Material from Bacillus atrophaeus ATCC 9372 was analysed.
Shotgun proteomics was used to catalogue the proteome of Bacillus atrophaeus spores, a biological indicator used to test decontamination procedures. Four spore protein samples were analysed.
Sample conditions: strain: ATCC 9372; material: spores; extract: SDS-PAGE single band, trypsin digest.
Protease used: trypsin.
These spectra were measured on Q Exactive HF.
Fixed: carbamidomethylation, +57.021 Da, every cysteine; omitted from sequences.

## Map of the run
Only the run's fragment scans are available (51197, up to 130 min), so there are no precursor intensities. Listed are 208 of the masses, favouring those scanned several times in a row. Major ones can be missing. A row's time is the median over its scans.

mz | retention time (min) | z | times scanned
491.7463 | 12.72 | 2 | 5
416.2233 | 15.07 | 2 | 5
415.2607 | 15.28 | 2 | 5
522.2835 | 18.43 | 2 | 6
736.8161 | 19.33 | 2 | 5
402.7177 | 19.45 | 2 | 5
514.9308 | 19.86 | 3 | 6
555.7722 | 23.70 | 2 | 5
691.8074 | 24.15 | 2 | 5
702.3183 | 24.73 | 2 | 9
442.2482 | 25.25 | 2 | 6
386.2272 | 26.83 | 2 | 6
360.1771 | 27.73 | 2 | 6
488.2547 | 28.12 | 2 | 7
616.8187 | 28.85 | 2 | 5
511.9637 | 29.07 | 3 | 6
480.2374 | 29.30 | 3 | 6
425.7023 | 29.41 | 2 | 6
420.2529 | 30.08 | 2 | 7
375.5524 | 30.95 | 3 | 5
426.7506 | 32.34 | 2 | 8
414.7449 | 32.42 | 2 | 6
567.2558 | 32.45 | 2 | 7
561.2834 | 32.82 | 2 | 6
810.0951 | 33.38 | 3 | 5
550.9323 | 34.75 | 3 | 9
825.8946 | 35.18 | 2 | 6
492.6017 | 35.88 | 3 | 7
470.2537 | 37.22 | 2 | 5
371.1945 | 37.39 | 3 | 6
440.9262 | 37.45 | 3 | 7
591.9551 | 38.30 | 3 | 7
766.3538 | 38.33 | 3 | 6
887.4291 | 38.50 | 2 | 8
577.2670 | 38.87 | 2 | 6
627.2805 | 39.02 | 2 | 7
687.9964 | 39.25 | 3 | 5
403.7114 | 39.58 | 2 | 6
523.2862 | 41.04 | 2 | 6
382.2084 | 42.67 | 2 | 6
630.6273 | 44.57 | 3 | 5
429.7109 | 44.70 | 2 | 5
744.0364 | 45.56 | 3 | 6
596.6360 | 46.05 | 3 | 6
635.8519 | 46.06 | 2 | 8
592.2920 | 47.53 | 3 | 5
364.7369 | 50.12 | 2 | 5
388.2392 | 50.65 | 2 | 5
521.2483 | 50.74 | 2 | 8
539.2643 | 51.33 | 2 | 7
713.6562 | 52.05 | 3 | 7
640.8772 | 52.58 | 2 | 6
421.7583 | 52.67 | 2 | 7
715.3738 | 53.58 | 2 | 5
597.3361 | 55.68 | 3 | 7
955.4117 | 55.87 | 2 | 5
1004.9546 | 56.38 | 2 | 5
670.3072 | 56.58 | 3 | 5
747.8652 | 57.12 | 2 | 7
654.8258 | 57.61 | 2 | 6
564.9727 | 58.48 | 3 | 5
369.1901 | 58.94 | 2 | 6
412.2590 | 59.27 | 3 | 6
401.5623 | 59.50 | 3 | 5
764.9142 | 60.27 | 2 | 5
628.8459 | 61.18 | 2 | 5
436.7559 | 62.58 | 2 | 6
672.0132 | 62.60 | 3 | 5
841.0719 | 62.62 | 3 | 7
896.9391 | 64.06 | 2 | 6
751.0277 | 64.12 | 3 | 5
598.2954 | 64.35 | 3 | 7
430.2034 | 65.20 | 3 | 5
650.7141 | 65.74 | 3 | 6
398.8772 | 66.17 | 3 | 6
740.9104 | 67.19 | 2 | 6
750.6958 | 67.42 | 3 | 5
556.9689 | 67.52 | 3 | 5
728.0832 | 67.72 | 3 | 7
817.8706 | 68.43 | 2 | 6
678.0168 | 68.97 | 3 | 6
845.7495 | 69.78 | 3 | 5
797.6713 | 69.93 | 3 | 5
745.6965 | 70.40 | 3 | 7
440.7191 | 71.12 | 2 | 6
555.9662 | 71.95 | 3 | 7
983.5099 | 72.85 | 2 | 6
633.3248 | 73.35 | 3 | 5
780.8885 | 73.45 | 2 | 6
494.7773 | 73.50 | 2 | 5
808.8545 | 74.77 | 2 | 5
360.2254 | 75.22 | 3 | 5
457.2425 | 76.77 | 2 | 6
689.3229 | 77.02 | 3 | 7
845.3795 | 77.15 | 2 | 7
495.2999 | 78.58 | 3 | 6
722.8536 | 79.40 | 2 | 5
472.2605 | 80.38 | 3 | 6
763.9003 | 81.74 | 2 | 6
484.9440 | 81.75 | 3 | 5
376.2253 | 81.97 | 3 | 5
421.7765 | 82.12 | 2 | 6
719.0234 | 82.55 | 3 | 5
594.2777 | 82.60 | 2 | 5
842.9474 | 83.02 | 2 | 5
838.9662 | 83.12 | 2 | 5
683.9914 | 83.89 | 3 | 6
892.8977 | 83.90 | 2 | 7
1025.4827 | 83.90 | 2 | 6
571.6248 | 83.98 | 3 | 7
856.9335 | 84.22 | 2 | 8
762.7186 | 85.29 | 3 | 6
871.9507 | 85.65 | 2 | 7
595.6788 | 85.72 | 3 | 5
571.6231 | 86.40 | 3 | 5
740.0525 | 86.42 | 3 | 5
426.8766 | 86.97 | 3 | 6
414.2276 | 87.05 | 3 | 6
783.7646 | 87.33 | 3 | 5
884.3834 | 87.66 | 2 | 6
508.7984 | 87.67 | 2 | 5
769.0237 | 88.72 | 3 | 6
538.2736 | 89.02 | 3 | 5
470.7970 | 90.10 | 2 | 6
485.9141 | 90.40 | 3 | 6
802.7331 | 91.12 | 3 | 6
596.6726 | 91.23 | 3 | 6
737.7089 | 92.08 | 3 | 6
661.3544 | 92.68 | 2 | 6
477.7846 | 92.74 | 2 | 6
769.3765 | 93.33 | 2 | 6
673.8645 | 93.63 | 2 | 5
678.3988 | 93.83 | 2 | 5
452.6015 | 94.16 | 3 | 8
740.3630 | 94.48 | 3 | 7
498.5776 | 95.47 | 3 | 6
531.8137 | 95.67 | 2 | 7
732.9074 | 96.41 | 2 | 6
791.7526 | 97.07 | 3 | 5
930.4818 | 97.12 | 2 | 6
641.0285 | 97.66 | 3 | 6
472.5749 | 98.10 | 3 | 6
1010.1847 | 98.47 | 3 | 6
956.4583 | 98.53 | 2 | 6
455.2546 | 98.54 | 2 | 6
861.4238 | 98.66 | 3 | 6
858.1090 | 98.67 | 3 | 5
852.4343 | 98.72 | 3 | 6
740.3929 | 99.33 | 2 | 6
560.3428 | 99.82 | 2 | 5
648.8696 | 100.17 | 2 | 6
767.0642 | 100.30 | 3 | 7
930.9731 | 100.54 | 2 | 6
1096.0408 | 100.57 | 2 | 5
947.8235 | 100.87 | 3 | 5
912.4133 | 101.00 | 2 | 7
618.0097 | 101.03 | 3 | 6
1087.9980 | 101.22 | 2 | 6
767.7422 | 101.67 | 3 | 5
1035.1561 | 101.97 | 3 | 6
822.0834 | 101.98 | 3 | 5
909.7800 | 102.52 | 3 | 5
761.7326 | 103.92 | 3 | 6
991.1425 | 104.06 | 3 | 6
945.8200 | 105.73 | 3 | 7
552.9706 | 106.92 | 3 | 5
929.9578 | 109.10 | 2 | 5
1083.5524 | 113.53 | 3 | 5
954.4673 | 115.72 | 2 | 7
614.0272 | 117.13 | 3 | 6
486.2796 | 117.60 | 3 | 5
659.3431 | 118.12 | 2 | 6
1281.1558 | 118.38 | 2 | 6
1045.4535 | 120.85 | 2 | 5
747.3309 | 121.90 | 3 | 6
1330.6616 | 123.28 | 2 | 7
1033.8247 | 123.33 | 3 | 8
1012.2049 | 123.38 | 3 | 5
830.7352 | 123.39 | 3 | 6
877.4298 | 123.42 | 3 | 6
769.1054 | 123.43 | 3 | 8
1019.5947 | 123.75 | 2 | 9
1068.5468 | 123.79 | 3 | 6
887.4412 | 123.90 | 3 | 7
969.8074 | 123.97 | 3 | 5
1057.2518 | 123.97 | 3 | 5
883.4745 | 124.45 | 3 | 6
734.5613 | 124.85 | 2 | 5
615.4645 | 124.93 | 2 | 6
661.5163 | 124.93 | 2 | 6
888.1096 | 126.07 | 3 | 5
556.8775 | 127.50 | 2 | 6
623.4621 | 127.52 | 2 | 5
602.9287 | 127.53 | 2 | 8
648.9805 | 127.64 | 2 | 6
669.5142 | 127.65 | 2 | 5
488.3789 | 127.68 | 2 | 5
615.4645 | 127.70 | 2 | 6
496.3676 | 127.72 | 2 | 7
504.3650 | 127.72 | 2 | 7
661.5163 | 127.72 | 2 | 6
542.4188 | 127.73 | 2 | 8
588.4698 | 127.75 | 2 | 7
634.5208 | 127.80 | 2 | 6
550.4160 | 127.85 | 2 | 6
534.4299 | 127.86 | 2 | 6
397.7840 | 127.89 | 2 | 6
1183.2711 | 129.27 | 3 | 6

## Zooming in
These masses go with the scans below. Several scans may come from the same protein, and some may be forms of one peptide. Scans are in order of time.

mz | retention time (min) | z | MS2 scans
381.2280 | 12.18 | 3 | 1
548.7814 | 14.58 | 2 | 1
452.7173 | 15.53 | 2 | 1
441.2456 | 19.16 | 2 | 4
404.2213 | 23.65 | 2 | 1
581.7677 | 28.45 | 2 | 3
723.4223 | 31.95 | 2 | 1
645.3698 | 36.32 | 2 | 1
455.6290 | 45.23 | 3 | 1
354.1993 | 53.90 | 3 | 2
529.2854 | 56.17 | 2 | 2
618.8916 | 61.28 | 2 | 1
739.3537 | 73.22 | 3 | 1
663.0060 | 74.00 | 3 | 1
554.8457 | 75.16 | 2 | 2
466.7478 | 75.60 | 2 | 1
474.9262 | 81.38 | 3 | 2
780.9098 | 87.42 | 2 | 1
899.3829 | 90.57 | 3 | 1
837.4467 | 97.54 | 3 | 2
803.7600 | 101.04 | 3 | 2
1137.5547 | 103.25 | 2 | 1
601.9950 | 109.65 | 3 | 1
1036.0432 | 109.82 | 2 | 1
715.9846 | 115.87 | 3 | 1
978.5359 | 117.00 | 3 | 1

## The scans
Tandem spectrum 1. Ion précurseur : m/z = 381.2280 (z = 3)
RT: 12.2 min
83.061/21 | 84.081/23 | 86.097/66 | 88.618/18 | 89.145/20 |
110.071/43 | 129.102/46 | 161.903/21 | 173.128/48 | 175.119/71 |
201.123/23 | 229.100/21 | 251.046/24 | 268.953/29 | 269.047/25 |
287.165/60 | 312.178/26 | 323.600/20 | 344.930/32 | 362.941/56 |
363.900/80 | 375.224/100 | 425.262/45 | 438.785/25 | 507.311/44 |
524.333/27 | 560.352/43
Plausible peptides:
* QHRPVVIHR 99%
Peak identities: 175.119 y1+; 312.178 y2+; 425.262 y3+; 524.333 y4+; 438.785 y7++; 507.311 y8++; 375.224 prec-H2O+++; 86.097 imm L/I; 110.071 imm H

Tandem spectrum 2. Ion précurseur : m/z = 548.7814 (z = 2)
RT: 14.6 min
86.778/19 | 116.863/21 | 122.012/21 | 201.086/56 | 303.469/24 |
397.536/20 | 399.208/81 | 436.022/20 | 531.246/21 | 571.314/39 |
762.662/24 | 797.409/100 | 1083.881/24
Plausible peptides:
* EAVPEHMKR 90%
Peak identities: 571.314 y4+; 797.409 y6+; 399.208 y6++; 201.086 b2+

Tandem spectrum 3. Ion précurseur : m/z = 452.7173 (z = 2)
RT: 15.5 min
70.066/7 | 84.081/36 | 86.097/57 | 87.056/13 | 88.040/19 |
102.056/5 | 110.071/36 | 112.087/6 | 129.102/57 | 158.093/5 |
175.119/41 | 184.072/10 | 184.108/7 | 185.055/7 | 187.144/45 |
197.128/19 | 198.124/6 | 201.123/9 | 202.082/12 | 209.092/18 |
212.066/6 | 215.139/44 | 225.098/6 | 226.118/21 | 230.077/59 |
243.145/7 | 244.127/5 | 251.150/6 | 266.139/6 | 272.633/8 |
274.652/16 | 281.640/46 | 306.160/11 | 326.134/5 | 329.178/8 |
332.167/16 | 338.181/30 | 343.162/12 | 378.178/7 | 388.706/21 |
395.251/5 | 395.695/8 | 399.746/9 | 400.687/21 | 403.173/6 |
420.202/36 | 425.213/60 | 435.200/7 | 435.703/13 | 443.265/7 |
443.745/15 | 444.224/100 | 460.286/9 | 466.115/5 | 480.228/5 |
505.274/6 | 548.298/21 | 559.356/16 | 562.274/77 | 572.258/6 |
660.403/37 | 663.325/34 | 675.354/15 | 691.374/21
Plausible peptides:
* NDIHSYR 99%
Peak identities: 175.119 y1+; 338.181 y2+; 425.213 y3+; 562.274 y4+; 281.640 y4++; 675.354 y5+; 395.695 y6++; 230.077 b2+; 343.162 b3+; 158.093 y1-NH3+; 272.633 y4-H2O++; 329.178 y5-H2O++; 212.066 b2-H2O+; 326.134 b3-NH3+; 87.056 a1+; 202.082 a2+; 86.097 imm L/I; 88.040 imm D; 110.071 imm H; 112.087 imm R-NH3

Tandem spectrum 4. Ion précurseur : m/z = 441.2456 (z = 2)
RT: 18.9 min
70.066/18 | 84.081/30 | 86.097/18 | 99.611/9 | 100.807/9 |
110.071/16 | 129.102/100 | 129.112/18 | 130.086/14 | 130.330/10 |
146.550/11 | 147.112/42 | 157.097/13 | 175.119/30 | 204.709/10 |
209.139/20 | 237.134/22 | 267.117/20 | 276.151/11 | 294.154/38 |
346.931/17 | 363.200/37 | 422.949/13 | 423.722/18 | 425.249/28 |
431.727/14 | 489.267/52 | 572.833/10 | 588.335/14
Plausible peptides:
* GVHVPSTGK 99%
Peak identities: 147.112 y1+; 489.267 y5+; 588.335 y6+; 363.200 y7++; 157.097 b2+; 294.154 b3+; 130.086 y1-NH3+; 276.151 b3-H2O+; 129.102 a2+; 209.139 internal-VH-CO; 237.134 internal-VH; 70.066 imm P; 84.081 imm K-NH3; 110.071 imm H

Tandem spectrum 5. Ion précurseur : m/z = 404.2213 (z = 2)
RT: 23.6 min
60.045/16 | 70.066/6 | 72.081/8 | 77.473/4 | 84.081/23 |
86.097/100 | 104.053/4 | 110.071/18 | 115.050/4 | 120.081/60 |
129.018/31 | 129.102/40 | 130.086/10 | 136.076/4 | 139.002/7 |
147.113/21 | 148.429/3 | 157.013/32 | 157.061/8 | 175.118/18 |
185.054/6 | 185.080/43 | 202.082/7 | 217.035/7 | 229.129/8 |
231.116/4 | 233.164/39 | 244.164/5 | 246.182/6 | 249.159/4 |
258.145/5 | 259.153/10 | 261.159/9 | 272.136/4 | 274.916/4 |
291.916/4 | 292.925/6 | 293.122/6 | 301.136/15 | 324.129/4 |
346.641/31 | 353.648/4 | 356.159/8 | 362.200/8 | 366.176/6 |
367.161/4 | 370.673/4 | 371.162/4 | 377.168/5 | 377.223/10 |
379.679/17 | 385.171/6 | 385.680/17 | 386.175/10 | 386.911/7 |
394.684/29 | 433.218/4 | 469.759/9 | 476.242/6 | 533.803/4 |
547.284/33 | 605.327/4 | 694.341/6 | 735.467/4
Plausible peptides:
* LFANSQK 99%
Peak identities: 147.113 y1+; 362.200 y3+; 476.242 y4+; 547.284 y5+; 694.341 y6+; 261.159 b2+; 129.102 y1-H2O+; 130.086 y1-NH3+; 258.145 y2-NH3+; 233.164 a2+; 60.045 imm S; 84.081 imm K-NH3; 86.097 imm L/I; 120.081 imm F

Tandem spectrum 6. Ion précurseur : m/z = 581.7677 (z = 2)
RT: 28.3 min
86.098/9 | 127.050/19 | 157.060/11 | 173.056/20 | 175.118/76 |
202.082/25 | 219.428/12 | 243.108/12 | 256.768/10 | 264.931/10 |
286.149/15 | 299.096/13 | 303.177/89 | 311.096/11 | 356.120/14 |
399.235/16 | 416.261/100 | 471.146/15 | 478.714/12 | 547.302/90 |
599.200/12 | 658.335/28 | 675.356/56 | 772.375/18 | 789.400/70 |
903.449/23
Plausible peptides:
* GDSNNQMLQR 99%
Peak identities: 175.118 y1+; 303.177 y2+; 416.261 y3+; 547.302 y4+; 675.356 y5+; 789.400 y6+; 903.449 y7+; 173.056 b2+; 286.149 y2-NH3+; 399.235 y3-NH3+; 658.335 y5-NH3+; 772.375 y6-NH3+; 356.120 b4-H2O+; 471.146 b5-NH3+; 599.200 b6-NH3+; 202.082 internal-SN; 243.108 internal-NQ; 86.098 imm L/I

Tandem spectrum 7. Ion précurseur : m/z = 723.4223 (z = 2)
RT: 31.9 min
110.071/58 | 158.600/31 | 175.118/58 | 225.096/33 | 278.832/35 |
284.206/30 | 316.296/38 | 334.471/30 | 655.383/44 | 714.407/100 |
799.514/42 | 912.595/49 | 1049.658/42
Plausible peptides:
* HSTAHLLAQAIKR 90%
Peak identities: 175.118 y1+; 799.514 y7+; 912.595 y8+; 1049.658 y9+; 225.096 b2+; 714.407 prec-H2O++; 110.071 imm H

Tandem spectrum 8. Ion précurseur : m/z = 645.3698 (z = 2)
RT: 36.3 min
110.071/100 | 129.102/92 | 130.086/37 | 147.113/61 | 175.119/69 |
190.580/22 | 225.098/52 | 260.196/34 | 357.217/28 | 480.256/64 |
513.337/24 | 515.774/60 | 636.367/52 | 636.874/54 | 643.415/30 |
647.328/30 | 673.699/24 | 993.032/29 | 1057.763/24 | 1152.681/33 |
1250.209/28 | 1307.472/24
Plausible peptides:
* HSTAHLLAQAIK 99%
Peak identities: 147.113 y1+; 260.196 y2+; 643.415 y6+; 1152.681 y11+; 225.098 b2+; 647.328 b6+; 480.256 b9++; 515.774 b10++; 129.102 y1-H2O+; 130.086 y1-NH3+; 636.367 prec-H2O++; 110.071 imm H; 636.874 prec-H2O++ iso1

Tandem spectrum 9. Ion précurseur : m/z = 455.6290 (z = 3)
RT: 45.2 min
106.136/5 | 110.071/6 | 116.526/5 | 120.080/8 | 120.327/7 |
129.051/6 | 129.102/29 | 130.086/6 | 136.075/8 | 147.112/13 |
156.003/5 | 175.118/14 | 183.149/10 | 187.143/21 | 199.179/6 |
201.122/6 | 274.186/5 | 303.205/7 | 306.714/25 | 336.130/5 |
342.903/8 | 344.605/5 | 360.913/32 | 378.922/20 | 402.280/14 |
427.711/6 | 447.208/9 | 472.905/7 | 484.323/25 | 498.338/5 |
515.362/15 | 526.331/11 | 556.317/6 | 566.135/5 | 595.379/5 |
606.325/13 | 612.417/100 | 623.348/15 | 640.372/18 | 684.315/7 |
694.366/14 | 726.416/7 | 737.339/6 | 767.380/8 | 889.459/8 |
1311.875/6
Plausible peptides:
* KIVNANLPIVRK 99%
Peak identities: 147.112 y1+; 402.280 y3+; 515.362 y4+; 612.417 y5+; 306.714 y5++; 526.331 b5+; 640.372 b6+; 129.102 y1-H2O+; 130.086 y1-NH3+; 498.338 y4-NH3+; 623.348 b6-NH3+

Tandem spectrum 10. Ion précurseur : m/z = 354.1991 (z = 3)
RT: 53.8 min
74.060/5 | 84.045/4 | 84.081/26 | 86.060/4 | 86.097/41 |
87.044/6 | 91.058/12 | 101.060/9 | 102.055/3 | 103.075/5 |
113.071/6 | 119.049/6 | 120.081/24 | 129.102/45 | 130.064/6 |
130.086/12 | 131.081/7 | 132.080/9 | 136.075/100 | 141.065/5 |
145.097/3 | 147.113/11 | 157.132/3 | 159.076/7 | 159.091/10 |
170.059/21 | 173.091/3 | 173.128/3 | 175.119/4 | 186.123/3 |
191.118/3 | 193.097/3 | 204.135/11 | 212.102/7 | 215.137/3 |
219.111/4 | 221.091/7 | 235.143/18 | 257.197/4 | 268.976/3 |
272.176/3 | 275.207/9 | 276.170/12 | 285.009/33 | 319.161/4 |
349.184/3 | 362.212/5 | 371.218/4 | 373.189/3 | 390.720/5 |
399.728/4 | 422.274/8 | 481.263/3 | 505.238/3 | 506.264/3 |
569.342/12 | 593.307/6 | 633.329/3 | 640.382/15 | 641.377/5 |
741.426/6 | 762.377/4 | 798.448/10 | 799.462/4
Plausible peptides:
* VYGTAFFKK 99%
Peak identities: 147.113 y1+; 74.060 y1++; 275.207 y2+; 422.274 y3+; 569.342 y4+; 640.382 y5+; 741.426 y6+; 371.218 y6++; 798.448 y7+; 399.728 y7++; 481.263 y8++; 129.102 y1-H2O+; 130.086 y1-NH3+; 257.197 y2-H2O+; 362.212 y6-H2O++; 390.720 y7-H2O++; 235.143 a2+; 84.081 imm K-NH3; 120.081 imm F; 136.075 imm Y

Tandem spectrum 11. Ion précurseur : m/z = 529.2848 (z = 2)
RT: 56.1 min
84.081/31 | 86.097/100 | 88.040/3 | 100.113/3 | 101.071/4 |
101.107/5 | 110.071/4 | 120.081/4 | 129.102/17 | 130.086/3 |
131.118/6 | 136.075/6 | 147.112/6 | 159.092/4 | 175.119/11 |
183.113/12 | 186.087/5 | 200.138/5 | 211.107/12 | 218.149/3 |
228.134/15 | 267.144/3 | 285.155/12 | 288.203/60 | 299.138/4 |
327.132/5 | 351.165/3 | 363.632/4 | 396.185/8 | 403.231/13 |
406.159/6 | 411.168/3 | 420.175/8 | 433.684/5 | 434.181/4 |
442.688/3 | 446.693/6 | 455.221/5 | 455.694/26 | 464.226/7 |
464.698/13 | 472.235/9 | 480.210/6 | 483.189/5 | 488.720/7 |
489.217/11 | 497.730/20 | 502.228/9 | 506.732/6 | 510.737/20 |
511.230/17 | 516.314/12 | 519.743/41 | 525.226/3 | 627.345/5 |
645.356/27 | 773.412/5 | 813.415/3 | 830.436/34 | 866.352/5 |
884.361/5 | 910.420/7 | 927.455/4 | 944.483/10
Plausible peptides:
* LNGQEIDLR 99%
Peak identities: 175.119 y1+; 288.203 y2+; 403.231 y3+; 516.314 y4+; 645.356 y5+; 773.412 y6+; 830.436 y7+; 944.483 y8+; 228.134 b2+; 285.155 b3+; 627.345 y5-H2O+; 813.415 y7-NH3+; 927.455 y8-NH3+; 464.226 y8-NH3++; 211.107 b2-NH3+; 267.144 b3-H2O+; 396.185 b4-NH3+; 525.226 b5-NH3+; 200.138 a2+; 186.087 internal-GQ; 86.097 imm L/I; 88.040 imm D; 101.071 imm Q

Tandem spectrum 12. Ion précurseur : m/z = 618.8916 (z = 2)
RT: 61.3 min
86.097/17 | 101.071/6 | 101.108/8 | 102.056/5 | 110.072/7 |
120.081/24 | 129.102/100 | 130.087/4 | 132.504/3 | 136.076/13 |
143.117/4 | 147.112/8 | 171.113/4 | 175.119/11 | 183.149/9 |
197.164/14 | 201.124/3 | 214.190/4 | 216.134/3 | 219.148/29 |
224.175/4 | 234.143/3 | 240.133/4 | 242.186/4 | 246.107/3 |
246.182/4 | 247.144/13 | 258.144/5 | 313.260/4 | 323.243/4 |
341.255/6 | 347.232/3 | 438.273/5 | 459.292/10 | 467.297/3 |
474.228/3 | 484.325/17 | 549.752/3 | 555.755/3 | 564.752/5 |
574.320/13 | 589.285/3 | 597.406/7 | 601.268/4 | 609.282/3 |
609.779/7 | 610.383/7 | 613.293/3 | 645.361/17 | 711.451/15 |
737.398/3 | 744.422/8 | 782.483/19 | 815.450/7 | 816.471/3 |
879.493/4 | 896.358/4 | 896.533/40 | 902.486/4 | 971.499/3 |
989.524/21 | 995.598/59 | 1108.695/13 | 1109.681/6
Plausible peptides:
* KIVNANLPIVR 99%
Peak identities: 175.119 y1+; 484.325 y4+; 597.406 y5+; 711.451 y6+; 782.483 y7+; 896.533 y8+; 995.598 y9+; 1108.695 y10+; 242.186 b2+; 341.255 b3+; 467.297 y4-NH3+; 879.493 y8-NH3+; 224.175 b2-H2O+; 323.243 b3-H2O+; 438.273 b4-NH3+; 101.108 a1+; 214.190 a2+; 313.260 a3+; 610.383 prec-NH3++; 86.097 imm L/I

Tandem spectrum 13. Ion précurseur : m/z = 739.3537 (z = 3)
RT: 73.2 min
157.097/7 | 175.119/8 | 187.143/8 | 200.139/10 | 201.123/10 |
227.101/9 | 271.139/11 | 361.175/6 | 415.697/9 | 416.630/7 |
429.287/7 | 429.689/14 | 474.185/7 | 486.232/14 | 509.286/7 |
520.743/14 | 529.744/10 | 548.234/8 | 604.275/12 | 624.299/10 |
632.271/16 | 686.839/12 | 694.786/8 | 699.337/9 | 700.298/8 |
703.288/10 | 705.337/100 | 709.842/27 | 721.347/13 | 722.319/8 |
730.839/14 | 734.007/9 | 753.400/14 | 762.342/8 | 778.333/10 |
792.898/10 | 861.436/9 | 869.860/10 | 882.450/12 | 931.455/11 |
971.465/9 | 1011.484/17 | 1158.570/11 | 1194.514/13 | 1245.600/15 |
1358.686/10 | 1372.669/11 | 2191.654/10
Plausible peptides:
* DLHEHPELSFEEFETTKK 90%
Peak identities: 753.400 y6+; 882.450 y7+; 1011.484 y8+; 1158.570 y9+; 1245.600 y10+; 1358.686 y11+; 792.898 y13++; 861.436 y14++; 632.271 b5+; 429.689 b7++; 971.465 b8+; 486.232 b8++; 529.744 b9++; 520.743 b9-H2O++; 201.123 a2+

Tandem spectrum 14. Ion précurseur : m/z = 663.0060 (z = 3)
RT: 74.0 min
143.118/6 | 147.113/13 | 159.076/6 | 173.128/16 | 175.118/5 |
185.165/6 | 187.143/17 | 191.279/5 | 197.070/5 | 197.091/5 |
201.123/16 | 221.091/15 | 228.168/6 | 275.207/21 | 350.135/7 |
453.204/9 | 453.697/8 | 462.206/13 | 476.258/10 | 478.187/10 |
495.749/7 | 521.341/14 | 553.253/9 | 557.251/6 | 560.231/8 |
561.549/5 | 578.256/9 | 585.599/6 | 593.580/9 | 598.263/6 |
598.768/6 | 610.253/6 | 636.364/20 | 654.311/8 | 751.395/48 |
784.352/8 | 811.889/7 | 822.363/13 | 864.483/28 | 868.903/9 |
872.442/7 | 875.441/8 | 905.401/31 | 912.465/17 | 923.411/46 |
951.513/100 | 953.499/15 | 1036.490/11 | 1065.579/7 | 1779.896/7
Plausible peptides:
* YGEQKSETISLDDFVKK 99%
Peak identities: 147.113 y1+; 275.207 y2+; 521.341 y4+; 636.364 y5+; 751.395 y6+; 864.483 y7+; 951.513 y8+; 476.258 y8++; 912.465 y16++; 221.091 b2+; 350.135 b3+; 478.187 b4+; 822.363 b7+; 923.411 b8+; 462.206 b8++; 1036.490 b9+; 875.441 y15-NH3++; 905.401 b8-H2O+; 453.204 b8-H2O++; 453.697 b8-NH3++; 553.253 b10-H2O++; 173.128 internal-IS-CO; 201.123 internal-IS; 228.168 internal-VK

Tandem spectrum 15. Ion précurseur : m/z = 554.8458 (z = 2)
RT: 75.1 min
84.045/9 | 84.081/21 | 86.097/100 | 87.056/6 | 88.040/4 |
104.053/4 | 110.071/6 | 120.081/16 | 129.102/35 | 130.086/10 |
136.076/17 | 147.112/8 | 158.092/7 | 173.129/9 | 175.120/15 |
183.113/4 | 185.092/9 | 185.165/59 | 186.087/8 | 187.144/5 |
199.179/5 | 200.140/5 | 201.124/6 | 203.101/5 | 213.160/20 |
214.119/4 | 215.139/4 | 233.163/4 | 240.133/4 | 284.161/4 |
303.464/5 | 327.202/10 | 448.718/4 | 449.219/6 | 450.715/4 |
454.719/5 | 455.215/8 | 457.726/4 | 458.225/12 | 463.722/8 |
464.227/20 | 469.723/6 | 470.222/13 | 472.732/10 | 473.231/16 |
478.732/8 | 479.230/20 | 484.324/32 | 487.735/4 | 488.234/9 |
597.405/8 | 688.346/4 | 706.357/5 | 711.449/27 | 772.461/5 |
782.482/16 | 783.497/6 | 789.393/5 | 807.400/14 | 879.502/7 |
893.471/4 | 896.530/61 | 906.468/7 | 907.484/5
Relative to scan 12, the neutral mass is about 128.09 Da lighter. Recurring here: that scan's y1+, y4+, y5+, y6+, y7+ and y8+. Shifted by that mass: that scan's b3+ to 213.160 (b2+ here).
Plausible peptides:
* IVNANLPIVR 99%
Peak identities: 175.120 y1+; 484.324 y4+; 597.405 y5+; 711.449 y6+; 782.482 y7+; 896.530 y8+; 213.160 b2+; 327.202 b3+; 158.092 y1-NH3+; 879.502 y8-NH3+; 185.165 a2+; 186.087 internal-NA; 214.119 internal-VN; 86.097 imm L/I; 87.056 imm N

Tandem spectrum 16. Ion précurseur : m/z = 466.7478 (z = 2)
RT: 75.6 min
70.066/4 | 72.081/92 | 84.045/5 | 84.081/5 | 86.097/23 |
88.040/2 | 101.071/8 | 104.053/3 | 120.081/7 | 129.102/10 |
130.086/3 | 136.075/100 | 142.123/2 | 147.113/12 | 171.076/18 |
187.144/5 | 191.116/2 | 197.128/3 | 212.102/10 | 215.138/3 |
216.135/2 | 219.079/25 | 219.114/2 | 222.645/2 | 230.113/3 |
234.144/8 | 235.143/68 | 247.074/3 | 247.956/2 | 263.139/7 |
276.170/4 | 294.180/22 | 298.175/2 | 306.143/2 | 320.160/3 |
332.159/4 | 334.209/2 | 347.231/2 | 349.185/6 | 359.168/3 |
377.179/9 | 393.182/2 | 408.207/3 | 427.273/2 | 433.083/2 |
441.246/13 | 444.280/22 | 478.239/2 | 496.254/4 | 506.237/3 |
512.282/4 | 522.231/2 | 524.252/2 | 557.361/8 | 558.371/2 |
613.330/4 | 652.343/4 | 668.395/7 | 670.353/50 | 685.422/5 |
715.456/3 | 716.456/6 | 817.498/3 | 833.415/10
Relative to scan 10, the neutral mass is about 128.09 Da lighter. The peaks in common include scan 10's y1+. Moved by the same mass: that scan's y3+ to 294.180 (y2+ here), y4+ to 441.246 (y3+ here), y5+ to 512.282 (y4+ here), y6+ to 613.330 (y5+ here), y7+ to 670.353 (y6+ here).
Plausible peptides:
* VYGTAFFK 99%
Peak identities: 147.113 y1+; 294.180 y2+; 441.246 y3+; 512.282 y4+; 613.330 y5+; 670.353 y6+; 833.415 y7+; 263.139 b2+; 320.160 b3+; 129.102 y1-H2O+; 130.086 y1-NH3+; 276.170 y2-H2O+; 652.343 y6-H2O+; 408.207 y7-H2O++; 235.143 a2+; 191.116 internal-AF-CO; 212.102 internal-GTA-H2O; 219.114 internal-AF; 230.113 internal-GTA; 377.179 internal-GTAF; 72.081 imm V; 84.081 imm K-NH3; 120.081 imm F; 136.075 imm Y

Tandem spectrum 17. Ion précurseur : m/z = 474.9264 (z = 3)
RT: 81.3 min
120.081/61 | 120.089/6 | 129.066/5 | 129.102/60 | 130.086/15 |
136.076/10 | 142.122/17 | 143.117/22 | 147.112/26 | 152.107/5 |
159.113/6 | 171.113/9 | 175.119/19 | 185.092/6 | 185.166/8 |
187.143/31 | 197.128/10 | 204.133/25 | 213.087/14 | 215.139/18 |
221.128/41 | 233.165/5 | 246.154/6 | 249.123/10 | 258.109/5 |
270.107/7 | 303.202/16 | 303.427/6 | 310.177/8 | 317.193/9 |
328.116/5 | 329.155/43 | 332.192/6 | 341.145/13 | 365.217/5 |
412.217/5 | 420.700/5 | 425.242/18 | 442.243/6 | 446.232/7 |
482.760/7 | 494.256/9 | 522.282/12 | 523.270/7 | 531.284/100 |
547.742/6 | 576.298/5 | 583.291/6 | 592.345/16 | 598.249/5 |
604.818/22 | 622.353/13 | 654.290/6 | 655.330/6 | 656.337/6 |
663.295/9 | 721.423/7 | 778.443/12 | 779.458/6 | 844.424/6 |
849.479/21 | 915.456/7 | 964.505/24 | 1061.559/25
Plausible peptides:
* ITFPDGAVKEFAK 99%
Peak identities: 147.112 y1+; 365.217 y3+; 494.256 y4+; 622.353 y5+; 721.423 y6+; 849.479 y8+; 425.242 y8++; 964.505 y9+; 482.760 y9++; 1061.559 y10+; 531.284 y10++; 604.818 y11++; 215.139 b2+; 129.102 y1-H2O+; 130.086 y1-NH3+; 522.282 y10-H2O++; 197.128 b2-H2O+; 187.143 a2+; 129.066 internal-GA; 143.117 internal-AV-CO; 171.113 internal-AV; 185.092 internal-PD-CO; 213.087 internal-PD; 221.128 internal-TF-CO; 249.123 internal-TF; 270.107 internal-PDG; 341.145 internal-PDGA; 120.081 imm F

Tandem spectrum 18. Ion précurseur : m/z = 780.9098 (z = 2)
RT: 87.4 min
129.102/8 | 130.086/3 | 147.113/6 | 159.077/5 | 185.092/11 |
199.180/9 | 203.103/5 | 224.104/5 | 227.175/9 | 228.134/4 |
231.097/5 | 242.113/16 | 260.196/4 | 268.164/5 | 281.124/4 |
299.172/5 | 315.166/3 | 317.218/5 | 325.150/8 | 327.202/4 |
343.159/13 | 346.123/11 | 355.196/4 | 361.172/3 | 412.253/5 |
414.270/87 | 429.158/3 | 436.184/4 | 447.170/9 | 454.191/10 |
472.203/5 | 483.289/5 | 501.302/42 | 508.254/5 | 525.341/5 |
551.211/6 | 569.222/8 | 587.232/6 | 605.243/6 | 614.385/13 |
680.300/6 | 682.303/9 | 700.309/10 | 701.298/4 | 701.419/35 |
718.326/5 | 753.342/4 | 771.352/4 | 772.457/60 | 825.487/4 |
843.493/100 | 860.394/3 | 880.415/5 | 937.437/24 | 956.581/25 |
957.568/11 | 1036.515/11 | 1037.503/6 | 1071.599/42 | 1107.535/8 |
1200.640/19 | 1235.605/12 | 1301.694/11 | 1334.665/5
Plausible peptides:
* GTTTEDIAASISPGLK 99%
Peak identities: 147.113 y1+; 260.196 y2+; 317.218 y3+; 414.270 y4+; 501.302 y5+; 614.385 y6+; 701.419 y7+; 772.457 y8+; 843.493 y9+; 956.581 y10+; 1071.599 y11+; 1200.640 y12+; 1301.694 y13+; 159.077 b2+; 361.172 b4+; 605.243 b6+; 718.326 b7+; 860.394 b9+; 129.102 y1-H2O+; 130.086 y1-NH3+; 483.289 y5-H2O+; 825.487 y9-H2O+; 242.113 b3-H2O+; 343.159 b4-H2O+; 472.203 b5-H2O+; 587.232 b6-H2O+; 700.309 b7-H2O+; 771.352 b8-H2O+; 185.092 internal-SP; 203.103 internal-TT; 231.097 internal-TE; 268.164 internal-PGL; 346.123 internal-TED; 355.196 internal-ISPG; 447.170 internal-TTED

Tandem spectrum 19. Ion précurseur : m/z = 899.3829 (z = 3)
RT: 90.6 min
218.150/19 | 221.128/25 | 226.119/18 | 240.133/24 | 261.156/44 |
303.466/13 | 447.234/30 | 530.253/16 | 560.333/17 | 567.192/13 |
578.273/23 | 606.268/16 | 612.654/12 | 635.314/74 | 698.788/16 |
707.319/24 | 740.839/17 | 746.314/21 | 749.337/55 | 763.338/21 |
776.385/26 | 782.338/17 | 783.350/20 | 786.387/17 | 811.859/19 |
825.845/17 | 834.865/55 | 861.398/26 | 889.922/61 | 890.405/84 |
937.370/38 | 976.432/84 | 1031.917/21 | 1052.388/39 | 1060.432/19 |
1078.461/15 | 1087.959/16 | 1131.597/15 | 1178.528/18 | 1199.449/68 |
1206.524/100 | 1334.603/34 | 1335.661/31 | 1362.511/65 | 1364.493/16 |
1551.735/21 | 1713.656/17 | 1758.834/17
Plausible peptides:
* LSYRDPEDTEKYFDDDEMWNK 99%
Peak identities: 261.156 y2+; 447.234 y3+; 578.273 y4+; 707.319 y5+; 937.370 y7+; 1052.388 y8+; 1199.449 y9+; 1362.511 y10+; 635.314 b5+; 861.398 b7+; 976.432 b8+; 1206.524 b10+; 1334.603 b11+; 749.337 b12++; 740.839 b12-NH3++; 1178.528 a10+

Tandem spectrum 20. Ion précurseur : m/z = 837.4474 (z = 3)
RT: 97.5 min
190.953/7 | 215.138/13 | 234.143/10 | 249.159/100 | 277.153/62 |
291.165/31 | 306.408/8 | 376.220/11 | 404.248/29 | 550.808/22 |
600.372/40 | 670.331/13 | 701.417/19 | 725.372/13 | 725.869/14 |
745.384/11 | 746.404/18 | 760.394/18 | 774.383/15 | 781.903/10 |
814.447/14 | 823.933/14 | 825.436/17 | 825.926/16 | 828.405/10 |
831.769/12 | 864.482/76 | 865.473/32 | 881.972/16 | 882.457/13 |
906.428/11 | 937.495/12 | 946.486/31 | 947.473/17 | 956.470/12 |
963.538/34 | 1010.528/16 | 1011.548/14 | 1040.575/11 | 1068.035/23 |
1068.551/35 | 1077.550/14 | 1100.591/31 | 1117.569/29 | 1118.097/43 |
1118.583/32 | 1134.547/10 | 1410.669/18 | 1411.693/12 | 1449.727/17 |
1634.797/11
Plausible peptides:
* YIVDKELSLGYEHVYTPVLGSK 99%
Peak identities: 234.143 y2+; 291.165 y3+; 404.248 y4+; 600.372 y6+; 701.417 y7+; 864.482 y8+; 963.538 y9+; 1100.591 y10+; 550.808 y10++; 1449.727 y13+; 725.372 y13++; 781.903 y14++; 825.436 y15++; 881.972 y16++; 946.486 y17++; 1010.528 y18++; 1068.035 y19++; 1117.569 y20++; 277.153 b2+; 376.220 b3+; 1118.583 b10+; 774.383 b13++; 823.933 b14++; 937.495 y17-H2O++; 947.473 b16-NH3++; 249.159 a2+; 831.769 prec-NH3+++; 725.869 y13++ iso1

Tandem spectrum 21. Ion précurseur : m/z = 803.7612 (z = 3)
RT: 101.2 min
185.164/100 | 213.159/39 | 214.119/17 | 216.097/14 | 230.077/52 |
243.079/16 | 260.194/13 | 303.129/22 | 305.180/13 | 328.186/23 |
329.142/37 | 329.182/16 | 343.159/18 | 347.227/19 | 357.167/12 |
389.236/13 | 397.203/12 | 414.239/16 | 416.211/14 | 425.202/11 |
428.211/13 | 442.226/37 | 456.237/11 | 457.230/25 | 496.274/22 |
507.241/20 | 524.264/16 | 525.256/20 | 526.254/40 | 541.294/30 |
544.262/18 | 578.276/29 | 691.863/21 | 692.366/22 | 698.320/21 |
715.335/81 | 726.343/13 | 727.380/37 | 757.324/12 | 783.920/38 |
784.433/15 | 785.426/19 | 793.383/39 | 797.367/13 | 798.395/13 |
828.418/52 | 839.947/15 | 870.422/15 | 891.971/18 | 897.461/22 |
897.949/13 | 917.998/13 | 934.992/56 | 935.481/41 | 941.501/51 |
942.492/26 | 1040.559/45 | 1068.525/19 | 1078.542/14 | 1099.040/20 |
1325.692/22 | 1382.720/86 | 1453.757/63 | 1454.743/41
Plausible peptides:
* VIDNVSSQLAGGDIVLLHASDSAK 99%
Peak identities: 305.180 y3+; 507.241 y5+; 578.276 y6+; 715.335 y7+; 828.418 y8+; 941.501 y9+; 1040.559 y10+; 1325.692 y13+; 1382.720 y14+; 691.863 y14++; 1453.757 y15+; 727.380 y15++; 783.920 y16++; 934.992 y19++; 1099.040 y22++; 213.159 b2+; 328.186 b3+; 442.226 b4+; 541.294 b5+; 425.202 b4-NH3+; 524.264 b5-NH3+; 698.320 b7-NH3+; 185.164 a2+; 214.119 internal-NV; 216.097 internal-SQ; 230.077 internal-DN; 303.129 internal-SSQ; 329.142 internal-DNV; 329.182 internal-SQL; 343.159 internal-IDN; 416.211 internal-SSQL; 692.366 y14++ iso1

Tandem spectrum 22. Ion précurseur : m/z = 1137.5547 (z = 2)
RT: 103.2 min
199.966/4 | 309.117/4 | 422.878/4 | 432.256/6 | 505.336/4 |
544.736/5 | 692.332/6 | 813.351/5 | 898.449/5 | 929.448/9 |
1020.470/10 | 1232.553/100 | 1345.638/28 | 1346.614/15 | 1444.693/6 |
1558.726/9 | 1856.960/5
Plausible peptides:
* IQGGSSWNVIPDQAEMEGTVR 90%
Peak identities: 432.256 y4+; 692.332 y6+; 1020.470 y9+; 1232.553 y11+; 1345.638 y12+; 1444.693 y13+; 1558.726 y14+; 929.448 b9+; 813.351 b8-NH3+

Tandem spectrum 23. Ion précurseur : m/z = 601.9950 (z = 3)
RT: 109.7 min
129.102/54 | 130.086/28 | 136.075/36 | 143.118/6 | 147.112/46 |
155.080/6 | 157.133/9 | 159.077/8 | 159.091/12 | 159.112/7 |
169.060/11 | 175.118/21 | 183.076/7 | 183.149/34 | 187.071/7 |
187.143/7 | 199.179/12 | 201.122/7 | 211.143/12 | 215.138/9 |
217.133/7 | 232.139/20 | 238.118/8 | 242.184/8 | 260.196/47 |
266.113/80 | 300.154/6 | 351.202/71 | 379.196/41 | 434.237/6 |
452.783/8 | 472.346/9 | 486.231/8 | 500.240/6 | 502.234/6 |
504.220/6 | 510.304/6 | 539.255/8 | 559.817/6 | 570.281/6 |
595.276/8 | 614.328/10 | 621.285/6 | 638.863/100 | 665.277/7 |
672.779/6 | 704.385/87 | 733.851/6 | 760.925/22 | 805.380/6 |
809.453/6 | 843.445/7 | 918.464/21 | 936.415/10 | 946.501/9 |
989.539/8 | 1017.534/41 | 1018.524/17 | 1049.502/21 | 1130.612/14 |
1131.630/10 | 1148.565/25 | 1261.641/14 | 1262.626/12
Plausible peptides:
* EGPLMASVDRFELVIK 99%
Peak identities: 147.112 y1+; 260.196 y2+; 472.346 y4+; 452.783 y7++; 638.863 y11++; 704.385 y12++; 760.925 y13++; 809.453 y14++; 187.071 b2+; 129.102 y1-H2O+; 130.086 y1-NH3+; 242.184 y2-H2O+; 169.060 b2-H2O+; 266.113 b3-H2O+; 379.196 b4-H2O+; 159.077 a2+; 155.080 internal-GP; 183.149 internal-PL-CO; 211.143 internal-PL

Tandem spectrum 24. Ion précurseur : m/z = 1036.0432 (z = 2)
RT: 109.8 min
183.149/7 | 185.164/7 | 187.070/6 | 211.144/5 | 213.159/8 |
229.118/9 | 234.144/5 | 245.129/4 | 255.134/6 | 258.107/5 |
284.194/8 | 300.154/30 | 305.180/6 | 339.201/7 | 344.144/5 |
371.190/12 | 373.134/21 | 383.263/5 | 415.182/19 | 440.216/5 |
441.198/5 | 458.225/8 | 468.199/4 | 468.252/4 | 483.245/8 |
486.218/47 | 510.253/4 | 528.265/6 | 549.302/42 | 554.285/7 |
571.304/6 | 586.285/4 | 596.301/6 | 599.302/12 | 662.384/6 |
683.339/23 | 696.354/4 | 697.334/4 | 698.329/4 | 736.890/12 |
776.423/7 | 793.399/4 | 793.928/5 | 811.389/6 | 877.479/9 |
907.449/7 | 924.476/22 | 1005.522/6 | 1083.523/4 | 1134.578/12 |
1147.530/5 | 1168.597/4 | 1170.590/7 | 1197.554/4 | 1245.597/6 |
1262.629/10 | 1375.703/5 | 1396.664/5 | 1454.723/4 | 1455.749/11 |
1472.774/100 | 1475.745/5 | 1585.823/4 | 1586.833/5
Plausible peptides:
* ADIDALPIQEQTNLPFASK 99%
Peak identities: 234.144 y2+; 305.180 y3+; 549.302 y5+; 662.384 y6+; 776.423 y7+; 877.479 y8+; 1005.522 y9+; 1134.578 y10+; 1262.629 y11+; 1375.703 y12+; 1472.774 y13+; 736.890 y13++; 187.070 b2+; 300.154 b3+; 415.182 b4+; 486.218 b5+; 599.302 b6+; 696.354 b7+; 1245.597 y11-NH3+; 1455.749 y13-NH3+; 458.225 a5+; 571.304 a6+; 183.149 internal-LP-CO; 211.144 internal-LP; 229.118 internal-DI; 245.129 internal-PF; 258.107 internal-QE; 339.201 internal-PIQ; 344.144 internal-DID; 371.190 internal-IQE; 596.301 internal-PIQEQ

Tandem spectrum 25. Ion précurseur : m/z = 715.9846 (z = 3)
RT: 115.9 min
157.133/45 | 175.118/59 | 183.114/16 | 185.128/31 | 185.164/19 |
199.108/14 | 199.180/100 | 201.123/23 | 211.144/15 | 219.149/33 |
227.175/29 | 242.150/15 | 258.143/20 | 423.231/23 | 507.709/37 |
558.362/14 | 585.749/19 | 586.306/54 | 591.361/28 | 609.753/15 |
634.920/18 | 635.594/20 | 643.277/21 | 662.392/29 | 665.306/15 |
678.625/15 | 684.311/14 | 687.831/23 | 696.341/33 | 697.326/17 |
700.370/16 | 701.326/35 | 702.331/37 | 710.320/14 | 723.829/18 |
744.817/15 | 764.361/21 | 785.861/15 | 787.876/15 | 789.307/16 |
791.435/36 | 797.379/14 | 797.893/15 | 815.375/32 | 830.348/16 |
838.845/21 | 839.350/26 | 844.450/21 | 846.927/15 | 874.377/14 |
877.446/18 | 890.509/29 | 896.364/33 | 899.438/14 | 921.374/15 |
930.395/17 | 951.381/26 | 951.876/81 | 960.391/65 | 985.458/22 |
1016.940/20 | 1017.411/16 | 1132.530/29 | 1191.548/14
Plausible peptides:
* LIQDVYEDFGLNDYTFR plus a calcium ion in place of two protons (+37.947 Da), site not determined 90%
Peak identities: 175.118 y1+; 423.231 y3+; 586.306 y4+; 701.326 y5+; 815.375 y6+; 985.458 y8+; 1132.530 y9+; 789.307 y12++; 838.845 y13++; 896.364 y14++; 960.391 y15++; 1016.940 y16++; 227.175 b2+; 684.311 y5-NH3+; 830.348 y13-NH3++; 951.381 y15-H2O++; 951.876 y15-NH3++; 199.180 a2+; 710.320 prec-NH3+++; 242.150 internal-IQ; 839.350 y13++ iso1

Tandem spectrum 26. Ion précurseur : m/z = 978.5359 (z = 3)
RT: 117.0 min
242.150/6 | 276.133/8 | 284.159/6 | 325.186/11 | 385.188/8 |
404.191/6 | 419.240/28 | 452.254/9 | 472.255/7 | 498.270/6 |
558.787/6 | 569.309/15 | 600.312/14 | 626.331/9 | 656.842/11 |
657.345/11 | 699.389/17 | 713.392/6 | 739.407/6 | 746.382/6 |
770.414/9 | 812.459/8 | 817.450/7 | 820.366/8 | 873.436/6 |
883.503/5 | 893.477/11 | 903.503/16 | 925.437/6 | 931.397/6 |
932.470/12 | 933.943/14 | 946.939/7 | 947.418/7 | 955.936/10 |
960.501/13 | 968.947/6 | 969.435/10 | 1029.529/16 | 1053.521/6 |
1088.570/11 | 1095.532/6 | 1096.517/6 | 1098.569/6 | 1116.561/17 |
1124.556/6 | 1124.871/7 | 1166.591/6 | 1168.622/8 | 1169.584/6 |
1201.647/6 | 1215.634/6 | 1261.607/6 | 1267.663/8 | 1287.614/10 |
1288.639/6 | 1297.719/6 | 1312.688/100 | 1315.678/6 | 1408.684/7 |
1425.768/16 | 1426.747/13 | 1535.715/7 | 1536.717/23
Plausible peptides:
* GALPTWLAPVQFQVIPVSPSVHLDYAK 90%
Peak identities: 746.382 y6+; 932.470 y8+; 1029.529 y9+; 1116.561 y10+; 558.787 y10++; 1215.634 y11+; 1312.688 y12+; 656.842 y12++; 1425.768 y13+; 713.392 y13++; 242.150 b3+; 626.331 b6+; 739.407 b7+; 1098.569 y10-H2O+; 284.159 internal-PVS; 325.186 internal-PVQ; 385.188 internal-PTW; 404.191 internal-QFQ; 472.255 internal-TWLA; 498.270 internal-LPTW; 569.309 internal-PTWLA; 600.312 internal-PVQFQ; 657.345 y12++ iso1

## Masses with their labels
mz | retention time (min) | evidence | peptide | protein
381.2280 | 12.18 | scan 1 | QHRPVVIHR | thrS
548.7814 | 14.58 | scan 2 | EAVPEHMKR | Amidohydrolase (A0ABM5M493)
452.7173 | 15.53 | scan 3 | NDIHSYR | thrS
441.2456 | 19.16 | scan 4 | GVHVPSTGK | thrS
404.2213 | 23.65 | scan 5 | LFANSQK | thrS
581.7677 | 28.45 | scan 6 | GDSNNQMLQR | thrS
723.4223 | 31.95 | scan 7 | HSTAHLLAQAIKR | thrS
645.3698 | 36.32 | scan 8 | HSTAHLLAQAIK | thrS
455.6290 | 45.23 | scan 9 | KIVNANLPIVRK | thrS
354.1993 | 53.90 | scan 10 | VYGTAFFKK | thrS
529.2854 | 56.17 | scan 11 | LNGQEIDLR | thrS
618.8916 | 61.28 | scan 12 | KIVNANLPIVR | thrS
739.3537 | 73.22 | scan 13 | DLHEHPELSFEEFETTKK | Amidohydrolase (A0ABM5M493)
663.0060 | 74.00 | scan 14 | YGEQKSETISLDDFVKK | thrS
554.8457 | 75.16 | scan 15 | IVNANLPIVR | thrS
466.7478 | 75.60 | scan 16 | VYGTAFFK | thrS
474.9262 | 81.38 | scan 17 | ITFPDGAVKEFAK | thrS
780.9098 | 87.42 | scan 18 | GTTTEDIAASISPGLK | thrS
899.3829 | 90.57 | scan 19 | LSYRDPEDTEKYFDDDEMWNK | thrS
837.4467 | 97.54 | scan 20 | YIVDKELSLGYEHVYTPVLGSK | thrS
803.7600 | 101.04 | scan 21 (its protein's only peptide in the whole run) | VIDNVSSQLAGGDIVLLHASDSAK | Polysaccharide deacetylase involved in sporulation (A0ABN3ZLL7) (rests on one peptide)
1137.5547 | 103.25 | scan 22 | IQGGSSWNVIPDQAEMEGTVR | Amidohydrolase (A0ABM5M493)
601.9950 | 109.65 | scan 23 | EGPLMASVDRFELVIK | Amidohydrolase (A0ABM5M493)
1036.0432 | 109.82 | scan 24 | ADIDALPIQEQTNLPFASK | Amidohydrolase (A0ABM5M493)
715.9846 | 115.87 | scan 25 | LIQDVYEDFGLNDYTFR with a calcium ion in place of two protons (+37.947 Da) (unlocalised) | thrS
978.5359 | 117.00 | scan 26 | GALPTWLAPVQFQVIPVSPSVHLDYAK | thrS

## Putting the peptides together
- Scans 1, 3, 4, 5, 6, 7, 8, 9, 10, 11, 12, 14, 15, 16, 17, 18, 19, 20, 25 and 26: 20 peptides of Threonine--tRNA ligase (thrS, A0ABM5LZS5). These scans cover residues 7-35, 43-51, 76-88, 129-140, 186-194, 210-228, 255-261, 283-304, 347-353, 407-444, 512-520, 539-565 and 620-636 of its 643 residues.
- Scans 2, 13, 22, 23 and 24: 5 peptides of Amidohydrolase (BATR1942_20570, A0ABM5M493). These scans cover residues 19-36, 75-93, 175-190, 237-257 and 265-273 of its 383 residues.